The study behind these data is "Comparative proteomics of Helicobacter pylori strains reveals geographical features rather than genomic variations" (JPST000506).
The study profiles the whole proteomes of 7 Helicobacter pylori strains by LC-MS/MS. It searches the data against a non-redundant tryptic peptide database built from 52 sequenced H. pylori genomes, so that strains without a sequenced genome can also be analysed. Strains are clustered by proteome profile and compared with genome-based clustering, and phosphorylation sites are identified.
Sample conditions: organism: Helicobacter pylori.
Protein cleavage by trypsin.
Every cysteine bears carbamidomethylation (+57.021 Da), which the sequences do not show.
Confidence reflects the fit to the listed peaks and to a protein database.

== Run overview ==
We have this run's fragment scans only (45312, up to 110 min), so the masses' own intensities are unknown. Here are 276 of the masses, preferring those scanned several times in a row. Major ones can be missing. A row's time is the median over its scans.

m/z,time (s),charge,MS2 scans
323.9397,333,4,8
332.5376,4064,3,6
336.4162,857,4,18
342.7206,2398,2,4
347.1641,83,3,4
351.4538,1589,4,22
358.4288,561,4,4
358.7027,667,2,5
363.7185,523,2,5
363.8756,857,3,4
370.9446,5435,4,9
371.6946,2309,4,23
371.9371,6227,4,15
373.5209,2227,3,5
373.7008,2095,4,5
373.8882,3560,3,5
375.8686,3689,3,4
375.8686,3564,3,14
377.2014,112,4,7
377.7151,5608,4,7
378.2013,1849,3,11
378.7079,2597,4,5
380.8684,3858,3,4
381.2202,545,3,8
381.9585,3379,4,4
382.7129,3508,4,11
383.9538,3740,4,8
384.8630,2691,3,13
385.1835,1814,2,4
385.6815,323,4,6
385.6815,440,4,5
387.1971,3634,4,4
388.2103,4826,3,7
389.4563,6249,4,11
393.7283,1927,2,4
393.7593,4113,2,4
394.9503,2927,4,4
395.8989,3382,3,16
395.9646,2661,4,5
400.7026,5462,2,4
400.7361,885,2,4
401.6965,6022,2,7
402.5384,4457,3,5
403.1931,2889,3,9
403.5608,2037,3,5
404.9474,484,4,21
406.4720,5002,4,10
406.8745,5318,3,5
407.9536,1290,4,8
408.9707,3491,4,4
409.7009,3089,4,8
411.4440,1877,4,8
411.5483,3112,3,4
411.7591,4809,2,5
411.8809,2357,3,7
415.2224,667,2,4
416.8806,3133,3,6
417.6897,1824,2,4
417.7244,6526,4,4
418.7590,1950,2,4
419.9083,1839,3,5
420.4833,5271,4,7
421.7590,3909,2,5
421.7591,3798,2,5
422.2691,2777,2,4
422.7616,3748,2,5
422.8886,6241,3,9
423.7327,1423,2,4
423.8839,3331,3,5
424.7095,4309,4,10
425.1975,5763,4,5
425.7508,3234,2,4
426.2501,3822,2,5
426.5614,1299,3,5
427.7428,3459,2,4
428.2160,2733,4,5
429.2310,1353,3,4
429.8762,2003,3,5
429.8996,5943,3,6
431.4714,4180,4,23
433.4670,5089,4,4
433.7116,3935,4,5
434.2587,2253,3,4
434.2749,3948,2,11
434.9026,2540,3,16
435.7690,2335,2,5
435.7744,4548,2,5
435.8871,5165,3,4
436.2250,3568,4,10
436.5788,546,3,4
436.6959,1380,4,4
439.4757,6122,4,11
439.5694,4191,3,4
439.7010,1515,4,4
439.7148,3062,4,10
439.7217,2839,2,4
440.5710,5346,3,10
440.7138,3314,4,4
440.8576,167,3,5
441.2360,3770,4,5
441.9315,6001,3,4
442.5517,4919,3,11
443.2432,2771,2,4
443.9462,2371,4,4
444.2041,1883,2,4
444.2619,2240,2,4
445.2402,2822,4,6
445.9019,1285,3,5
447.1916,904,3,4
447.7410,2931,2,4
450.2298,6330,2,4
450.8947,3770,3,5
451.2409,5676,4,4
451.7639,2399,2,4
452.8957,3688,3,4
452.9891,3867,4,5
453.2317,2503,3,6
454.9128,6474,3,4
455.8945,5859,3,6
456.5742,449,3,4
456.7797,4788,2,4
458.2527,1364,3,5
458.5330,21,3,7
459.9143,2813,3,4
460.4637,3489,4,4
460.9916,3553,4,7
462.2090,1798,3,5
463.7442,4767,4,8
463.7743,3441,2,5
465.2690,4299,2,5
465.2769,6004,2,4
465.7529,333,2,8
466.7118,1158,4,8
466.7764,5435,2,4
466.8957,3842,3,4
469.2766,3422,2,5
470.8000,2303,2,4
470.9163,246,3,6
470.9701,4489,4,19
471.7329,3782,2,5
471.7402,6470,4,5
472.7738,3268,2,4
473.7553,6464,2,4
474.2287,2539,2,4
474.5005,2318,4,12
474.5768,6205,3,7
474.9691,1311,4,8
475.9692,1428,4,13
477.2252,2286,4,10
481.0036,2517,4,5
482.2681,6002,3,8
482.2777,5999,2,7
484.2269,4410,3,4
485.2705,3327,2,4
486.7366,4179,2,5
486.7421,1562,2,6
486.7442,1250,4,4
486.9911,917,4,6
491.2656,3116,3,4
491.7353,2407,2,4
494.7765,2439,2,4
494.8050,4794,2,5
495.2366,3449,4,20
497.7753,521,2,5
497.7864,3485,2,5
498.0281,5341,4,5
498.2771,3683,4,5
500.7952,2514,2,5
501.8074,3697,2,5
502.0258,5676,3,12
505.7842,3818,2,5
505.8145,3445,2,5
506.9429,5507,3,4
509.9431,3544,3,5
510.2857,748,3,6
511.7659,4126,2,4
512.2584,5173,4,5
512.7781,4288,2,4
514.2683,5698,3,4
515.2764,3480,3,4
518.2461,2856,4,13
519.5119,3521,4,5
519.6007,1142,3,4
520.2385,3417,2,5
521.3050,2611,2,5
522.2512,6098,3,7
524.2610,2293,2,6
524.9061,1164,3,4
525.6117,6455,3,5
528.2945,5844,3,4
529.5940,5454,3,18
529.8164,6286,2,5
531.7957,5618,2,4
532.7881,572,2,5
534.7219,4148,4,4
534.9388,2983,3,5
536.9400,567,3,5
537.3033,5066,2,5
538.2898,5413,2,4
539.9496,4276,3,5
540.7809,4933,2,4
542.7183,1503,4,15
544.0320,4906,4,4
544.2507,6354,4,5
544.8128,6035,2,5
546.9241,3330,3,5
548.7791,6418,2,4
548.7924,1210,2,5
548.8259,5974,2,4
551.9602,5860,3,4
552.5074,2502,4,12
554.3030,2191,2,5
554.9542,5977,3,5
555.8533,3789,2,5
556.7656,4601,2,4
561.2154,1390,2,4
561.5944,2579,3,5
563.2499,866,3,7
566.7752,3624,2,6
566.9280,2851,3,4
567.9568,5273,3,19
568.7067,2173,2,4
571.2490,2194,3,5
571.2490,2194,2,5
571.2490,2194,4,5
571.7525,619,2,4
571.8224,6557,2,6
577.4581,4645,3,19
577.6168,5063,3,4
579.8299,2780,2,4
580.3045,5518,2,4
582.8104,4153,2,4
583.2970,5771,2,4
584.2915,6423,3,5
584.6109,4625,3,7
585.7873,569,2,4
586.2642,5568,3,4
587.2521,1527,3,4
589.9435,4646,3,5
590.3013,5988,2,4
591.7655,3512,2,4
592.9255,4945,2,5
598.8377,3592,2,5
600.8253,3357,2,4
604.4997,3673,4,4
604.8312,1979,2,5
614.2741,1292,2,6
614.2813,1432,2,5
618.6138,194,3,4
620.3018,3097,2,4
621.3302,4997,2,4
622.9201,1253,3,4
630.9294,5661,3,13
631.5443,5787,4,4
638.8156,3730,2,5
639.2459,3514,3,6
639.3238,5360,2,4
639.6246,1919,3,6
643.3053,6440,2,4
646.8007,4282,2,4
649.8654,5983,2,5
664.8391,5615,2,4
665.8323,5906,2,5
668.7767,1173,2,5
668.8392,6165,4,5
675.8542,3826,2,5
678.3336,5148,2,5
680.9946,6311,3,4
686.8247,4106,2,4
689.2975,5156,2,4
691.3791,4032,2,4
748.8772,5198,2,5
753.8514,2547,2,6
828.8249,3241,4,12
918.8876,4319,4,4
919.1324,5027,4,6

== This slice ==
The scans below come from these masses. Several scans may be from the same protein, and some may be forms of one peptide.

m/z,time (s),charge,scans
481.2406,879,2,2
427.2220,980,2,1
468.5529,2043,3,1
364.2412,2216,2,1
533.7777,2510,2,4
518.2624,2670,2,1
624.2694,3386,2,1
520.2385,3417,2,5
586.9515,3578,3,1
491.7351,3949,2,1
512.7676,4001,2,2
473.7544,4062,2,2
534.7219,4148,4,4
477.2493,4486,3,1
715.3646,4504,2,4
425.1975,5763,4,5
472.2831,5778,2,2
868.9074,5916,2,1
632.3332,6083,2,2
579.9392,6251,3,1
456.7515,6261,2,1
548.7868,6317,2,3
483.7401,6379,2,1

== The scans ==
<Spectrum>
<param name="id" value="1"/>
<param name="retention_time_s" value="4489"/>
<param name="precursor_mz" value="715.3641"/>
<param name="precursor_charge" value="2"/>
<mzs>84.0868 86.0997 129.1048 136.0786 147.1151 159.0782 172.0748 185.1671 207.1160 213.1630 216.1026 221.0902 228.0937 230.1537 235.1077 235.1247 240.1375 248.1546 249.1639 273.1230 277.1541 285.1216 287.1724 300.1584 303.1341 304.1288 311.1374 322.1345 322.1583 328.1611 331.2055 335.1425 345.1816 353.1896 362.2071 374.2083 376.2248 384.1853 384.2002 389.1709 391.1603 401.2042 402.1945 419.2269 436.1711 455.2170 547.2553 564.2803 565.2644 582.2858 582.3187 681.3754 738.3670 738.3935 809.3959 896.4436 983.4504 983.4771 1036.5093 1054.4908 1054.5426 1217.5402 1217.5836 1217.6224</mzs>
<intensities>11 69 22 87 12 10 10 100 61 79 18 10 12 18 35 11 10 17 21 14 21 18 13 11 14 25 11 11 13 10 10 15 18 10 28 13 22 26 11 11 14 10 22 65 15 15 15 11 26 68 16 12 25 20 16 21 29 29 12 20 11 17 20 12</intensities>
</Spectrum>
Identified fragments:
136.0786 → imm. Y
147.1151 → y1
159.0782 → int. AS
185.1671 → a2
213.1630 → b2
230.1537 → y2-H2O
235.1077 → int. YA
273.1230 → int. GNT
277.1541 → int. IY
345.1816 → y3-NH3
362.2071 → y3
376.2248 → b3
402.1945 → y4-NH3
419.2269 → y4
564.2803 → y5-H2O
565.2644 → y5-NH3
582.2858 → y5
738.3670 → y7
896.4436 → y9
983.4771 → y10
1036.5093 → y11-H2O
1217.5836 → y12
Candidates: {"VIYASSAGVYGNTK": "confident"}

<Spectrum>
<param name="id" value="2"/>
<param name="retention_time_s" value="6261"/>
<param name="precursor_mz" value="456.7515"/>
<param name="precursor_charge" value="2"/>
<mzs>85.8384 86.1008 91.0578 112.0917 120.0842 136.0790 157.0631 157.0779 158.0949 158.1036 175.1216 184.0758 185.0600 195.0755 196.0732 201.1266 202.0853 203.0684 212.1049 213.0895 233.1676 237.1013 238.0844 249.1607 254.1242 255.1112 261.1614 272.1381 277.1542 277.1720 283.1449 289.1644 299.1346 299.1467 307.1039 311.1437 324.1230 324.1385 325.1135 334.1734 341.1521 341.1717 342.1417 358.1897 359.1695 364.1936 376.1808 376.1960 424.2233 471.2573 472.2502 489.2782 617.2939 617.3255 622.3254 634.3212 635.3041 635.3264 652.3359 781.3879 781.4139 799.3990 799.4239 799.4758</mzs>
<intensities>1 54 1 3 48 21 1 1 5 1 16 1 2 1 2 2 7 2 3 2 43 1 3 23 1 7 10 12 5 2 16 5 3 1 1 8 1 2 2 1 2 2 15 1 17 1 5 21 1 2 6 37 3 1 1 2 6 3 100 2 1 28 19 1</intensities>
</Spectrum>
Identified fragments:
158.0949 → y1-NH3
175.1216 → y1
233.1676 → a2
249.1607 → int. YI-CO
261.1614 → b2
272.1381 → y2-NH3
277.1542 → int. YI
289.1644 → y2
358.1897 → y3-H2O
359.1695 → y3-NH3
376.1960 → y3
424.2233 → b3
472.2502 → y4-NH3
489.2782 → y4
634.3212 → y5-H2O
635.3041 → y5-NH3
652.3359 → y5
781.3879 → y6-H2O
799.3990 → y6
Candidates: {"IFYISNR": "confident"}

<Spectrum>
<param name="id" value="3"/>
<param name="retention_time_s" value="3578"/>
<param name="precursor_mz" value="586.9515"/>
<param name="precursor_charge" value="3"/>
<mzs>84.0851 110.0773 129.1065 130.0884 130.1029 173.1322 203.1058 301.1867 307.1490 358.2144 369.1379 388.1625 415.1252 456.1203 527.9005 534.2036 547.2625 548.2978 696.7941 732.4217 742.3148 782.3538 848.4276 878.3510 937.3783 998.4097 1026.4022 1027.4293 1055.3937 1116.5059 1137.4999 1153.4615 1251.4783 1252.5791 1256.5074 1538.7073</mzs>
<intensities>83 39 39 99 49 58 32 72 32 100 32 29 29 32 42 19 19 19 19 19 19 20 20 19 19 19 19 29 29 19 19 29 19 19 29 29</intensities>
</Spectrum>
Identified fragments: no ion series assigned
Candidates: not identified

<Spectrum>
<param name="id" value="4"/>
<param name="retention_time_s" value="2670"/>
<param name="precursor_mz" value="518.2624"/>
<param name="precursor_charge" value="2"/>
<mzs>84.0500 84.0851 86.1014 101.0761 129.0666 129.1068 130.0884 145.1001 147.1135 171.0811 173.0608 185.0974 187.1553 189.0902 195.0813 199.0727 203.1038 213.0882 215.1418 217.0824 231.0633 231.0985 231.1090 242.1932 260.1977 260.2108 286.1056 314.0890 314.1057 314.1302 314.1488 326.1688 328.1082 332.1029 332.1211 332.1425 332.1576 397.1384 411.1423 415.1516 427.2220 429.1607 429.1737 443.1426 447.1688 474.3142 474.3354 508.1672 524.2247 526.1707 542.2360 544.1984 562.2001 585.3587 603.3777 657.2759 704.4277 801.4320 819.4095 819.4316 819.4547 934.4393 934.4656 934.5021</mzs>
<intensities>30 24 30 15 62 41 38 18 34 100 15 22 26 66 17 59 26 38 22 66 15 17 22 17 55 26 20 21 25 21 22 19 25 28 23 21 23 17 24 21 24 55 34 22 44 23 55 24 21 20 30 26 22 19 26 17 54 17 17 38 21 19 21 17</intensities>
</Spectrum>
Identified fragments:
130.0884 → y1-NH3
147.1135 → y1
189.0902 → a2
199.0727 → b2-H2O
217.0824 → b2
260.1977 → y2
332.1029 → b3
415.1516 → b4-H2O
474.3354 → y4
544.1984 → b5-H2O
562.2001 → b5
585.3587 → y5-H2O
603.3777 → y5
704.4277 → y6
801.4320 → y7-H2O
819.4547 → y7
934.4656 → y8
Candidates: {"TDDTETILK": "confident"}

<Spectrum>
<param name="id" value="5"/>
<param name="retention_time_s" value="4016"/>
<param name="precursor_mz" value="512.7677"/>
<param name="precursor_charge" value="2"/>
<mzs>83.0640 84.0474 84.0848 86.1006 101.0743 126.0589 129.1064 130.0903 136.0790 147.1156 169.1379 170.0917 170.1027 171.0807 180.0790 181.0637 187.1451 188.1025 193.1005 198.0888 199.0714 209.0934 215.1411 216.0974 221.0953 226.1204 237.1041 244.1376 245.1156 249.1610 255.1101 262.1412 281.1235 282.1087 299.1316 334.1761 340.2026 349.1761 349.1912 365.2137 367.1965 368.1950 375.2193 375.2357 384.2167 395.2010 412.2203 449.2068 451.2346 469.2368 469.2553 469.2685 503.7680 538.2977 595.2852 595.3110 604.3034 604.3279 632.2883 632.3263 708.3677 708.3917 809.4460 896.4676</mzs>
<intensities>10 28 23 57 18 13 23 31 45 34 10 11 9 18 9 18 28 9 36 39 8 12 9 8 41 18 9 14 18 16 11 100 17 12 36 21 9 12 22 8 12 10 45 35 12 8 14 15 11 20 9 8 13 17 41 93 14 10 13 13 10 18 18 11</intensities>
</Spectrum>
Identified fragments:
147.1156 → y1
188.1025 → a2
198.0888 → b2-H2O
199.0714 → b2-NH3
216.0974 → b2
245.1156 → y2-NH3
262.1412 → y2
299.1316 → b3-H2O
334.1761 → int. IGY
375.2193 → y3
412.2203 → b4-H2O
449.2068 → int. GYLD
469.2368 → b5-H2O
503.7680 → p-H2O++
538.2977 → y4
595.3110 → y5
708.3917 → y6
809.4460 → y7
896.4676 → y8
Candidates: {"QSTIGYLDK": "confident"}

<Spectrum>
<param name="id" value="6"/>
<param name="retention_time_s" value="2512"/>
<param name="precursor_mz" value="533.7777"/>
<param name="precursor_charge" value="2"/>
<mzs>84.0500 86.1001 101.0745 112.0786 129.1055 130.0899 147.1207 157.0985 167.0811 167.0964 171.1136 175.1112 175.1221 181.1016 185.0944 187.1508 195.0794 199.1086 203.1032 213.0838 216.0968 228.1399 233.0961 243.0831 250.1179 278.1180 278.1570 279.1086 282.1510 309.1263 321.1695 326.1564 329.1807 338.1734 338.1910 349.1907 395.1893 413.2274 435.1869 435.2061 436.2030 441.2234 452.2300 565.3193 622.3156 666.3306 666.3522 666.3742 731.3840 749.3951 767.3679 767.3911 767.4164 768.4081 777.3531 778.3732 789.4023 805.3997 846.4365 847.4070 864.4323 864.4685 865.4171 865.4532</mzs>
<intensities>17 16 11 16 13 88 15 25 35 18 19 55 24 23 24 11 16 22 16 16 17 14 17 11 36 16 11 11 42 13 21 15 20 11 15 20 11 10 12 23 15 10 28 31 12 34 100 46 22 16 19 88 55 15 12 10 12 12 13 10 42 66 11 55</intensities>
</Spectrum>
Identified fragments:
86.1001 → imm. L/I
175.1112 → a2
175.1221 → y1
185.0944 → b2-H2O
203.1032 → b2
282.1510 → b3-H2O
338.1910 → y2
435.2061 → y3-NH3
452.2300 → y3
565.3193 → y4
666.3522 → y5
749.3951 → y6-H2O
767.4164 → y6
846.4365 → y7-H2O
864.4685 → y7
Candidates: {"TTPTTLNYR": "confident"}

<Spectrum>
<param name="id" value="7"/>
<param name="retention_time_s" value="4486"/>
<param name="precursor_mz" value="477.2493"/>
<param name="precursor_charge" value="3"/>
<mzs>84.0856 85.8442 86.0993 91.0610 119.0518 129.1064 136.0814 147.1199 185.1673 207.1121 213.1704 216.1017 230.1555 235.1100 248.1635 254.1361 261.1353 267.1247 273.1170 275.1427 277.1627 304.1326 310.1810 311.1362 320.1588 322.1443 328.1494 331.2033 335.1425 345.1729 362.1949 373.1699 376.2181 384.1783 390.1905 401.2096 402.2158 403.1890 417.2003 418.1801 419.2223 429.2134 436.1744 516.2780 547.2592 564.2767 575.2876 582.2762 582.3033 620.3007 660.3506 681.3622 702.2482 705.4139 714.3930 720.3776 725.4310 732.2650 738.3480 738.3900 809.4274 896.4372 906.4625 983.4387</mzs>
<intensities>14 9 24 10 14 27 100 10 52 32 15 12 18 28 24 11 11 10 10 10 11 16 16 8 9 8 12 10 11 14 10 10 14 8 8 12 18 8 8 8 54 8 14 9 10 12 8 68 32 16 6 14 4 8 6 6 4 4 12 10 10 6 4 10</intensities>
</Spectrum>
Same neutral mass as scan 1, in a different charge state and at about the same time. Shared peaks include that scan's b3, y4 and y9.
Identified fragments:
86.0993 → imm. L/I
185.1673 → a2
216.1017 → int. SAG
230.1555 → y2-H2O
248.1635 → y2
304.1326 → int. YAS-H2O
322.1443 → int. YAS
345.1729 → y3-NH3
376.2181 → b3
401.2096 → y4-H2O
419.2223 → y4
516.2780 → b5-H2O
564.2767 → y5-H2O
582.3033 → y5
681.3622 → y6
720.3776 → y7-H2O
738.3900 → y7
809.4274 → y8
896.4372 → y9
Candidates: {"VIYASSAGVYGNTK": "confident"}

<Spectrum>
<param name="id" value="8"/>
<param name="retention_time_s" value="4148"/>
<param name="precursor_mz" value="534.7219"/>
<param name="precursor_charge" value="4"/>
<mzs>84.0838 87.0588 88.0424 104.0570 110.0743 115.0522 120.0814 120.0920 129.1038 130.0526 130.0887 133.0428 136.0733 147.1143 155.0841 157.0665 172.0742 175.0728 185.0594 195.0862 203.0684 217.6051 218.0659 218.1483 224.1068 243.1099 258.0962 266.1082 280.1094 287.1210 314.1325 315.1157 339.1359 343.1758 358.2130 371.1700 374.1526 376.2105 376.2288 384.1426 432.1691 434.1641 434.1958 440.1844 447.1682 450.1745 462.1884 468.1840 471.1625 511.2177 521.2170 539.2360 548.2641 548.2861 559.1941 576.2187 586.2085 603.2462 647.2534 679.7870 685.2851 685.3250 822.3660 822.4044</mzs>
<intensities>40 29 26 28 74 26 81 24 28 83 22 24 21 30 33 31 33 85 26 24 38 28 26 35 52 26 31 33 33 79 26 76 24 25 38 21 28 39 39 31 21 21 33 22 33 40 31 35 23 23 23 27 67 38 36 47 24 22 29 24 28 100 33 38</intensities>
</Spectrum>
Identified fragments:
120.0814 → imm. F
130.0887 → y1-NH3
133.0428 → imm. C(cam)
136.0733 → imm. Y
147.1143 → y1
175.0728 → a2
203.0684 → b2
243.1099 → int. NAG
339.1359 → b4-H2O
358.2130 → y4-H2O
432.1691 → int. MYH
548.2641 → y6
576.2187 → int. PGCFN
679.7870 → y13++
685.3250 → y7
Candidates: {"DSPGCFNAGNMYHHGDGATK": "fairly confident"}

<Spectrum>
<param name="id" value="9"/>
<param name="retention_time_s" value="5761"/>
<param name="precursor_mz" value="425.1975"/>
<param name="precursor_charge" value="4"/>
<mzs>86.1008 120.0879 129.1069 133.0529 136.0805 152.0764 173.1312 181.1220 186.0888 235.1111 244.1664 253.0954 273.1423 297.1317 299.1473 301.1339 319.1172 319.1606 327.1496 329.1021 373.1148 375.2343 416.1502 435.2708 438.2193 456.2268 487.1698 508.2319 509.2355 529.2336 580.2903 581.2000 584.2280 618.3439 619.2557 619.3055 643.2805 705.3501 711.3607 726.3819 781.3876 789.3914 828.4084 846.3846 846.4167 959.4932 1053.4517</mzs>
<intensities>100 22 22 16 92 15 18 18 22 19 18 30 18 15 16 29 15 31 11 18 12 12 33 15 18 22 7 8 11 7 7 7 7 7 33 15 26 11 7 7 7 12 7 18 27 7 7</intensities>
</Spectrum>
Identified fragments:
235.1111 → b2
319.1606 → y3
456.2268 → y4
581.2000 → b5
789.3914 → y7
828.4084 → y8-H2O
846.4167 → y8
959.4932 → y9
Candidates: {"YAEGCASLGGIYHDGK": "fairly confident"}

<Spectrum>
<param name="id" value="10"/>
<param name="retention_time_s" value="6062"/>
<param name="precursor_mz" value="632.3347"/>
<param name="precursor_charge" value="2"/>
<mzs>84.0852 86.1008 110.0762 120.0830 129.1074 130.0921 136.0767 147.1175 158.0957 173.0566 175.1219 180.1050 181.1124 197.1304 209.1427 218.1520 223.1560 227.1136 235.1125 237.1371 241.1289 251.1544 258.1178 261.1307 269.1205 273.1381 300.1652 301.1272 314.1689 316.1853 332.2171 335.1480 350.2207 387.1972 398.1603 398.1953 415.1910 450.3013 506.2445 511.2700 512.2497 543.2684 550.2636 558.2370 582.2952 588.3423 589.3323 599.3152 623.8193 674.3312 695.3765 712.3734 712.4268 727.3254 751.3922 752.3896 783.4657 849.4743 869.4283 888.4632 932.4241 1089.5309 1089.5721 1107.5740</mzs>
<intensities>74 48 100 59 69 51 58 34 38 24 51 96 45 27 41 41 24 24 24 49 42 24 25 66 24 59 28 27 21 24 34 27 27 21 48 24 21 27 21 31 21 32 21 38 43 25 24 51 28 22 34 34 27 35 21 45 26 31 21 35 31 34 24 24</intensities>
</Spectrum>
Identified fragments:
136.0767 → imm. Y
158.0957 → y1-NH3
175.1219 → y1
269.1205 → b2-NH3
300.1652 → b5++
387.1972 → a3
398.1603 → b3-NH3
415.1910 → b3
582.2952 → b5-NH3
599.3152 → b5
623.8193 → p-NH3++
695.3765 → b6-NH3
849.4743 → y7
1089.5721 → b9
1107.5740 → y9
Candidates: {"REEIALVYDR": "doubtful"}

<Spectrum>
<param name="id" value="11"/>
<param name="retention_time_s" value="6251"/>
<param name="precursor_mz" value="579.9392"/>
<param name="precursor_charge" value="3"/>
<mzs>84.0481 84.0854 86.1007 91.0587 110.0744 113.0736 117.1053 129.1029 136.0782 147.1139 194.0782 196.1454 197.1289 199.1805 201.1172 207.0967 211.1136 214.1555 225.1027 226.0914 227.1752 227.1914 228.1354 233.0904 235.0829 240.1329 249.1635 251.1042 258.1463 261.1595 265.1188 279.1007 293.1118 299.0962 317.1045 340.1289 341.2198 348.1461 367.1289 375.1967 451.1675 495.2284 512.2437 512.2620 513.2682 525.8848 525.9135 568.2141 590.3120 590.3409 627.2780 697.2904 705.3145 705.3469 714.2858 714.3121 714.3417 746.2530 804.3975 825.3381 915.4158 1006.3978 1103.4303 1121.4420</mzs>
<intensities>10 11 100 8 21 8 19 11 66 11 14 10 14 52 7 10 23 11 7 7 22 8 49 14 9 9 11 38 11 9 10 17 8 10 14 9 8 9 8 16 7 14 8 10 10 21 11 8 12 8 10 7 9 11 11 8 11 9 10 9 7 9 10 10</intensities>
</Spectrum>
Identified fragments:
129.1029 → y1-H2O
136.0782 → imm. Y
147.1139 → y1
228.1354 → b2
261.1595 → y2
340.1289 → int. SN(deam)H
341.2198 → b3
375.1967 → y3
495.2284 → y4-NH3
512.2620 → y4
627.2780 → y5
697.2904 → y6-NH3
714.3121 → y6
825.3381 → y7-H2O
1103.4303 → y9-H2O
1121.4420 → y9
Candidates: {"VQIIYDYESN(deam)HNNK": "fairly confident"}

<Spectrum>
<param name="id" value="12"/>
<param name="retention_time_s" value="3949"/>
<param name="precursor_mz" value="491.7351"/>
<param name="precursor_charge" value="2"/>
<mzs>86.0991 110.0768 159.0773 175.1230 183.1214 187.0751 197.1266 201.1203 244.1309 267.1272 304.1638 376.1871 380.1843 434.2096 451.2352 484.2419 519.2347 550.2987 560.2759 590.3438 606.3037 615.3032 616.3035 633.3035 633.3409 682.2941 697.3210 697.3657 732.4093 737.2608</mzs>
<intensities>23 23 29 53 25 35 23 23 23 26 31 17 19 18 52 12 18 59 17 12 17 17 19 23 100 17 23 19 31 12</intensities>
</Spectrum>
Identified fragments:
159.0773 → a2
304.1638 → y2
376.1871 → int. VFE
434.2096 → y3-NH3
451.2352 → y3
550.2987 → y4
697.3210 → y5
Candidates: {"GEVM(ox)VFER": "confident"}

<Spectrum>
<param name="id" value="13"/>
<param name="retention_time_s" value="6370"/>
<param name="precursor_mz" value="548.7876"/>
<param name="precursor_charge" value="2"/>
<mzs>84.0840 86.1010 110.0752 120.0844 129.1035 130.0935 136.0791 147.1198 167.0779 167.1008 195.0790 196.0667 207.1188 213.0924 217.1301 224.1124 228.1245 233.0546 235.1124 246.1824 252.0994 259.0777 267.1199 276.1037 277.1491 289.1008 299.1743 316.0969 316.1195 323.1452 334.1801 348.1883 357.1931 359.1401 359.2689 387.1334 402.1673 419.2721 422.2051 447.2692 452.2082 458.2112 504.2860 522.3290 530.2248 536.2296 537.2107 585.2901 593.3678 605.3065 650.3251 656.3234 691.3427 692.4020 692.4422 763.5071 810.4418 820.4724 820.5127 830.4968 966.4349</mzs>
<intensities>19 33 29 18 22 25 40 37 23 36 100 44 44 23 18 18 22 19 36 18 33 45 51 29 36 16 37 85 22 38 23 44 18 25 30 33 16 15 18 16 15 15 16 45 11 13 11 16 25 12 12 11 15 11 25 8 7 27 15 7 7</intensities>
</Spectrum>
Identified fragments:
129.1035 → y1-H2O
246.1824 → y2
259.0777 → b2-H2O
316.0969 → b3-H2O
359.2689 → y3
387.1334 → b4-H2O
522.3290 → y4
593.3678 → y5
692.4422 → y6
Candidates: {"EM(ox)GAVAYLVK": "confident"}

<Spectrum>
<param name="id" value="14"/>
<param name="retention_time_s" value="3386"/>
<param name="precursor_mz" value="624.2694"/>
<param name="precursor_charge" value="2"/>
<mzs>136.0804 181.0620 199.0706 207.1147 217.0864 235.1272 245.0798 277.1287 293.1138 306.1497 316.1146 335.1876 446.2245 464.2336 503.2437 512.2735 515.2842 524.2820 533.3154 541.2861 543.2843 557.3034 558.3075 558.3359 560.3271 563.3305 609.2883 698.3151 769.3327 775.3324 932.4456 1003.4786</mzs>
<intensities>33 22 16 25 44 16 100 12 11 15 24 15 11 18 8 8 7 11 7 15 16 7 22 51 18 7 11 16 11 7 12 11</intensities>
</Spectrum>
Identified fragments:
245.0798 → b2
316.1146 → b3
335.1876 → y3
446.2245 → y4-H2O
464.2336 → y4
609.2883 → y5-H2O
932.4456 → y8
1003.4786 → y9
Candidates: {"DEAYAAYESTK": "fairly confident"}

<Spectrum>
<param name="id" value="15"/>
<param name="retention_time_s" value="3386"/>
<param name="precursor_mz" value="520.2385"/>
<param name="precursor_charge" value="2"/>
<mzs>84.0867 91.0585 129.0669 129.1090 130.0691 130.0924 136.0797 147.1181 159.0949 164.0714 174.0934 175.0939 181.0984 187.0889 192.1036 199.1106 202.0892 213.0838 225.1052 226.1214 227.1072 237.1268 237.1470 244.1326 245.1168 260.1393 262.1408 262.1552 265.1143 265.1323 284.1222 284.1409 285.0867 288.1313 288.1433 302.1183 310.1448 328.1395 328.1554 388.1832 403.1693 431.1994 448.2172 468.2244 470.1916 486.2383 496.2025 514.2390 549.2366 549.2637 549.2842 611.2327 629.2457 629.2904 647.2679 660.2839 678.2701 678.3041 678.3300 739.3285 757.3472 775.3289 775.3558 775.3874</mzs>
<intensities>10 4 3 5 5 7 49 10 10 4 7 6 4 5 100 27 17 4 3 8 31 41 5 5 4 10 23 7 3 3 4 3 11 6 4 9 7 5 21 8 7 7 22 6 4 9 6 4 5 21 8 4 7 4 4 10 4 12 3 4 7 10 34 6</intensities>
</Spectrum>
Identified fragments:
262.1408 → y2
265.1143 → b2
388.1832 → y6++
448.2172 → y3
549.2637 → y4
678.3041 → y5
757.3472 → y6-H2O
775.3558 → y6
Candidates: {"YTPETWDK": "confident"}

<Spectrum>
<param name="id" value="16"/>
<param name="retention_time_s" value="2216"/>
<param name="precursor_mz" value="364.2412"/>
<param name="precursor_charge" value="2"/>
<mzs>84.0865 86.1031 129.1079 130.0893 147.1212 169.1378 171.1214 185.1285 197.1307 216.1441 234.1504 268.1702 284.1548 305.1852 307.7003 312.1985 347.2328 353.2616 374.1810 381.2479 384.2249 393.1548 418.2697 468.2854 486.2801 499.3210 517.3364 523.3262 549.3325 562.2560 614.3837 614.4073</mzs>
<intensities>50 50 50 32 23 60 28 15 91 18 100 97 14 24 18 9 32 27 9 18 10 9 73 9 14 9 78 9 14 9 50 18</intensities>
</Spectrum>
Identified fragments:
130.0893 → y1-NH3
234.1504 → y2
307.7003 → y6++
347.2328 → y3
381.2479 → b4
418.2697 → y4
468.2854 → int. PVALS
499.3210 → y5-H2O
517.3364 → y5
614.3837 → y6
Candidates: {"IPVALSK": "fairly confident"}

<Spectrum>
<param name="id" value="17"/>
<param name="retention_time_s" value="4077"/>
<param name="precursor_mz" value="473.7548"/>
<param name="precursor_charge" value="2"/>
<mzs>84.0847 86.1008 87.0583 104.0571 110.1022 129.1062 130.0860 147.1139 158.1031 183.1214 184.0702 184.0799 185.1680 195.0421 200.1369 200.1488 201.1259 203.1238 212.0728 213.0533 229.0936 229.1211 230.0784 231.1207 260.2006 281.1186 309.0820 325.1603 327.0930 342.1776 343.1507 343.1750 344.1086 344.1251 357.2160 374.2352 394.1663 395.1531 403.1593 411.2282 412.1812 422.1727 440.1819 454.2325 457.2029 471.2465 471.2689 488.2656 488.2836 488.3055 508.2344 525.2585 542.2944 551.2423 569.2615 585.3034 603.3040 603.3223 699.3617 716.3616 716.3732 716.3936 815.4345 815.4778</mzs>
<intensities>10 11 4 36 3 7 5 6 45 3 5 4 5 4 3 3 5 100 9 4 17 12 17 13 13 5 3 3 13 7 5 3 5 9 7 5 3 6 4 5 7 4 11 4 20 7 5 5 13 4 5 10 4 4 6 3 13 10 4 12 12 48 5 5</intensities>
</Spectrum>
Identified fragments:
130.0860 → y1-NH3
147.1139 → y1
203.1238 → a2
231.1207 → b2
260.2006 → y2
342.1776 → int. NNL
357.2160 → y3-NH3
374.2352 → y3
457.2029 → int. LDNN
488.2836 → y4
585.3034 → y5-H2O
603.3040 → y5
699.3617 → y6-NH3
716.3936 → y6
815.4778 → y7
Candidates: {"MVLDNNLK": "confident"}

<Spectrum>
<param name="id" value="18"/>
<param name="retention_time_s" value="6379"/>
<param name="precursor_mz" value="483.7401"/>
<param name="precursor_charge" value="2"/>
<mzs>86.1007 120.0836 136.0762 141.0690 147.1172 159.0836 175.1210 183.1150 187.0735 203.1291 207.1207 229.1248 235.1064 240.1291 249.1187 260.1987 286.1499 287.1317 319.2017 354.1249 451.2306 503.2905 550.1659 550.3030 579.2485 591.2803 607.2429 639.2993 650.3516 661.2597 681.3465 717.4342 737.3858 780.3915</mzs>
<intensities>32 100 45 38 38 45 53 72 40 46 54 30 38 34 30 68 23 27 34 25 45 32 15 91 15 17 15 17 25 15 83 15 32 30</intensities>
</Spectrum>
Relative to scan 12, the neutral mass is about 15.99 Da lighter. Shared peaks include scan 12's y3 and y4. Shifted by that mass: scan 12's y5 to 681.3465.
Identified fragments:
120.0836 → imm. F
175.1210 → y1
187.0735 → b2
451.2306 → y3
550.3030 → y4
681.3465 → y5
Candidates: {"GEVMVFER": "confident"}

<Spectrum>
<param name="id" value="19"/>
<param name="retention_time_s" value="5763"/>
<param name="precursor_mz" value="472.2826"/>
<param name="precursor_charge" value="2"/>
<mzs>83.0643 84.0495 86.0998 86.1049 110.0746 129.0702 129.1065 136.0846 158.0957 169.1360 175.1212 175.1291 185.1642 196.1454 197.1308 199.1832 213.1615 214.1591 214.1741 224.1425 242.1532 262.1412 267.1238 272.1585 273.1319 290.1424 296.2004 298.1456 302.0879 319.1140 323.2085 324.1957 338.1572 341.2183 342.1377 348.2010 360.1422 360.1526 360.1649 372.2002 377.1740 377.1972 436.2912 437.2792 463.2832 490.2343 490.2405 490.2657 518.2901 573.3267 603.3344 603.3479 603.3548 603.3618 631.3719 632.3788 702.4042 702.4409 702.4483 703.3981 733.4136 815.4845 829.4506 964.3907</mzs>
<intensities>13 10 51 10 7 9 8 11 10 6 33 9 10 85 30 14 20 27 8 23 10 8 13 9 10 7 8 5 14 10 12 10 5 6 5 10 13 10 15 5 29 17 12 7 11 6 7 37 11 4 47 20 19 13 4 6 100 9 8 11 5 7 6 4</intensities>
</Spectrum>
Identified fragments:
175.1212 → y1
214.1591 → a2
224.1425 → b2-H2O
242.1532 → b2
290.1424 → y2
323.2085 → b3-H2O
324.1957 → b3-NH3
341.2183 → b3
360.1526 → y3-NH3
377.1740 → y3
436.2912 → b4-H2O
437.2792 → b4-NH3
463.2832 → p-H2O++
490.2657 → y4
603.3479 → y5
702.4042 → y6
815.4845 → y7
Candidates: {"QIVLISDR": "confident"}

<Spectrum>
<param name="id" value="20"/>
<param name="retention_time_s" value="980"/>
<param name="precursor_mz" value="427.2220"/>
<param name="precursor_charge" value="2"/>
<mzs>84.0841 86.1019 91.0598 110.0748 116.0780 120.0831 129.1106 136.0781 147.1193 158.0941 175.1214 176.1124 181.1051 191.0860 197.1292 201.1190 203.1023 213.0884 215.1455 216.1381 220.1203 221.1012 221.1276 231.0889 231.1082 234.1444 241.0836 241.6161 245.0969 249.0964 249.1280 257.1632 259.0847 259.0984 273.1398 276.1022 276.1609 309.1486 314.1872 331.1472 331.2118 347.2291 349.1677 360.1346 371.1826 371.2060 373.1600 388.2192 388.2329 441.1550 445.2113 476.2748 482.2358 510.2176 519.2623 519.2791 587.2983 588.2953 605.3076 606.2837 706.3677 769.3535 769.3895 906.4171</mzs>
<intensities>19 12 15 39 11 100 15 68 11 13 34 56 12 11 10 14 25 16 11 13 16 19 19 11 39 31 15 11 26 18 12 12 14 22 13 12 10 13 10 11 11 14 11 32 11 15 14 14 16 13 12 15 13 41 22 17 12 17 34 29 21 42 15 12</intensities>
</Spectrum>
Identified fragments:
120.0831 → imm. F
216.1381 → y2-H2O
221.1276 → a2
231.1082 → b2-H2O
234.1444 → y2
249.1280 → b2
347.2291 → y3
476.2748 → y4
587.2983 → y5-H2O
588.2953 → y5-NH3
605.3076 → y5
706.3677 → y6
Candidates: {"FTEEISK": "confident"}

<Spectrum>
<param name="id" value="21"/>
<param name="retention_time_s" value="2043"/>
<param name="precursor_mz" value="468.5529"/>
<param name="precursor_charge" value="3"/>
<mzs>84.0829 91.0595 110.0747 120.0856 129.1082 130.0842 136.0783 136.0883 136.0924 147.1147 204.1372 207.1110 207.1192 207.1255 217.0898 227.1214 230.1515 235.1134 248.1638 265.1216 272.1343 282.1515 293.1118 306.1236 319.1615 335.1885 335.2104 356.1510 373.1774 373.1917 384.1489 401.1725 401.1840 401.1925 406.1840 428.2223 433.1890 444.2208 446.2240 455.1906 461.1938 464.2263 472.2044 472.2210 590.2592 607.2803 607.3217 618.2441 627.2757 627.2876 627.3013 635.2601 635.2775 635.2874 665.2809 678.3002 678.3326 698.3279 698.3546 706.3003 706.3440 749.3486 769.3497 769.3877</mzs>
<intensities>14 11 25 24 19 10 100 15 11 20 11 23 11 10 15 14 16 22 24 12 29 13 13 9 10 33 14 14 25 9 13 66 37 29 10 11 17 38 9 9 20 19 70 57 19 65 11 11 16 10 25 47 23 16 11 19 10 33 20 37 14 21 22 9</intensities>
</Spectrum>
Relative to scan 14, the neutral mass is about 156.11 Da heavier. The peaks in common include scan 14's y3 and y4. Shifted by that mass: scan 14's b3 to 472.2210 (b4 here).
Identified fragments:
130.0842 → y1-NH3
136.0783 → imm. Y
147.1147 → y1
230.1515 → y2-H2O
248.1638 → y2
272.1343 → b2
335.1885 → y3
373.1774 → a3
384.1489 → b3-NH3
401.1725 → b3
444.2208 → a4
446.2240 → y4-H2O
455.1906 → b4-NH3
464.2263 → y4
472.2210 → b4
607.2803 → a5
618.2441 → b5-NH3
627.3013 → y5
635.2775 → b5
698.3279 → y6
769.3877 → y7
Candidates: {"RDEAYAAYESTK": "confident"}

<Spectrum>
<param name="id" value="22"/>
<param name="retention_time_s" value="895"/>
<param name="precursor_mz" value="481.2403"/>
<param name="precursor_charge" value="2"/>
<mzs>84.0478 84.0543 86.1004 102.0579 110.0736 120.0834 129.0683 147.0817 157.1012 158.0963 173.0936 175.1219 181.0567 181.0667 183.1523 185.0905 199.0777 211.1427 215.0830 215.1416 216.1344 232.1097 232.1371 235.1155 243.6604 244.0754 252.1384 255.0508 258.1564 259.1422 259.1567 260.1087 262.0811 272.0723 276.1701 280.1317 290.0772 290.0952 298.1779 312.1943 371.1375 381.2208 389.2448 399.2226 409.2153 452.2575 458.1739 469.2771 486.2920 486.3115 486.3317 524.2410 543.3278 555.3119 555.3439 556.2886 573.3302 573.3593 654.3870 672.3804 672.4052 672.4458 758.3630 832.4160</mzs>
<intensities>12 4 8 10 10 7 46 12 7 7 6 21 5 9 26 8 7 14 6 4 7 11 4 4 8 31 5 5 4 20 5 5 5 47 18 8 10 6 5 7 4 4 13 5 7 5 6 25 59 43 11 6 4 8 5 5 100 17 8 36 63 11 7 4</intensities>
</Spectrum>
Identified fragments:
175.1219 → y1
185.0905 → int. SP
211.1427 → int. PL
215.1416 → int. LT
232.1097 → int. CV-CO
258.1564 → y2-H2O
259.1422 → y2-NH3
260.1087 → int. CV
262.0811 → a2
272.0723 → b2-H2O
276.1701 → y2
290.0772 → b2
298.1779 → int. SPL
312.1943 → int. PLT
371.1375 → b3-H2O
389.2448 → y3
399.2226 → int. SPLT
458.1739 → b4-H2O
469.2771 → y4-NH3
486.3115 → y4
573.3302 → y5
654.3870 → y6-H2O
672.4052 → y6
Candidates: {"ECVSPLTR": "tentative", "ECVSPITR": "tentative"}
Leucine and isoleucine cannot be told apart here.

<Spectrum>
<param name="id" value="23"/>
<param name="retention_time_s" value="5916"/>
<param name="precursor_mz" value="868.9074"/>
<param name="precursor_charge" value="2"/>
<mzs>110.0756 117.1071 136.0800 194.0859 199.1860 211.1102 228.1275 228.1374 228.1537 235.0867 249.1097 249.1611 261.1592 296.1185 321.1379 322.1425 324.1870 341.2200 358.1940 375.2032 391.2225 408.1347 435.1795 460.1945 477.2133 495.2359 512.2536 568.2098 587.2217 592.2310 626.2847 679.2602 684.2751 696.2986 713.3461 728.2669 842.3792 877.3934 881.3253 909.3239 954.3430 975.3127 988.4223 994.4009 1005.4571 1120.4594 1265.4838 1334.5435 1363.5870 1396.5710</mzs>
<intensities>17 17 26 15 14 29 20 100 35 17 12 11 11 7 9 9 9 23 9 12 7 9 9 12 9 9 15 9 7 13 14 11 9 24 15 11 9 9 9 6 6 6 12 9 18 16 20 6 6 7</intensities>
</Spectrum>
Compared with scan 11, this peptide measures about 1.00 Da lighter. Recurring here: scan 11's b2, b3, y2, y3 and y4. Shifted by that mass: that scan's y9 to 1120.4594.
Identified fragments:
110.0756 → imm. H
136.0800 → imm. Y
211.1102 → b2-NH3
228.1374 → b2
261.1592 → y2
324.1870 → b3-NH3
341.2200 → b3
375.2032 → y3
495.2359 → y4-NH3
512.2536 → y4
696.2986 → y6-NH3
713.3461 → y6
842.3792 → y7
988.4223 → y8-NH3
1005.4571 → y8
1120.4594 → y9
Candidates: {"VQIIYDYESNHNNK": "confident"}

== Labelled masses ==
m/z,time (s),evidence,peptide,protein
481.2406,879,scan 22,ECVSPLTR (I or L uncertain),"5'-nucleotidase, lipoprotein e(P4) family (A0ABD7CDB6)"
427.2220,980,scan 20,FTEEISK,cheV3
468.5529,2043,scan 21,RDEAYAAYESTK,HP_1488 (or a close relative)
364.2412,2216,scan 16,IPVALSK,NAD(P)/FAD-dependent oxidoreductase (A0AAW8XE08)
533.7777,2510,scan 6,TTPTTLNYR,NAD(P)/FAD-dependent oxidoreductase (A0AAW8XE08)
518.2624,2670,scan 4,TDDTETILK,phospholipase D (A0ABD4B6I4)
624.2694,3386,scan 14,DEAYAAYESTK,HP_1488 (or a close relative)
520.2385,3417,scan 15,YTPETWDK,"5'-nucleotidase, lipoprotein e(P4) family (A0ABD7CDB6)"
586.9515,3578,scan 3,unassigned,-
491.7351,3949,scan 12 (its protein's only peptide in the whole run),GEVM(ox)VFER,Flagellar motor switch protein FliN (A0A083YFY6) (rests on one peptide)
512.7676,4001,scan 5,QSTIGYLDK,phospholipase D (A0ABD4B6I4)
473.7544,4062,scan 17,MVLDNNLK,"a variant or close relative of 5'-nucleotidase, lipoprotein e(P4) family (A0ABD7CDB6)"
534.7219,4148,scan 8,DSPGCFNAGNMYHHGDGATK,a variant or close relative of hcpC
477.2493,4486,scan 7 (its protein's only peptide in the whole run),VIYASSAGVYGNTK,rfaD (rests on one peptide)
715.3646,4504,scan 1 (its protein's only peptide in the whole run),VIYASSAGVYGNTK,rfaD (rests on one peptide)
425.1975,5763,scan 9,YAEGCASLGGIYHDGK,hcpC
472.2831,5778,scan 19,QIVLISDR,dnaA
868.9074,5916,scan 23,VQIIYDYESNHNNK,phospholipase D (A0ABD4B6I4)
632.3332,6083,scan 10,REEIALVYDR (only a guess),"pseC, if the peptide is right"
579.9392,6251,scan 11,VQIIYDYESN(deam)HNNK,phospholipase D (A0ABD4B6I4)
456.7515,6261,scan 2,IFYISNR,"5'-nucleotidase, lipoprotein e(P4) family (A0ABD7CDB6)"
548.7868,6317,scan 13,EM(ox)GAVAYLVK,cheV3
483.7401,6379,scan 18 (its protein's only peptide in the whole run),GEVMVFER,Flagellar motor switch protein FliN (A0A083YFY6) (rests on one peptide)

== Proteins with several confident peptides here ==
- Scans 2, 15, 17 and 22: 4 peptides of 5'-nucleotidase, lipoprotein e(P4) family (HGK51_06145, A0ABD7CDB6) or of its close relatives.
- Scans 4, 5, 11 and 23: 3 peptides of phospholipase D (AM496_02630, A0ABD4B6I4). These scans cover residues 78-100 and 157-165 of its 180 residues.
- Scans 6 and 16: 2 peptides of NAD(P)/FAD-dependent oxidoreductase (RGC53_06330, A0AAW8XE08). These scans cover residues 144-150 and 184-192 of its 324 residues.
- Scans 8 and 9: 2 peptides of Putative beta-lactamase HcpC (hcpC, O25728) or of its close relatives.
- Scans 13 and 20: 2 peptides of Chemotaxis protein CheV3 (cheV3, O25154). These scans cover residues 284-293 and 299-305 of its 311 residues.
- Scans 14 and 21: 2 peptides of 36 kDa antigen (HP_1488, P94851). These scans cover residues 150-161 of its 329 residues. Each could also come from a close relative.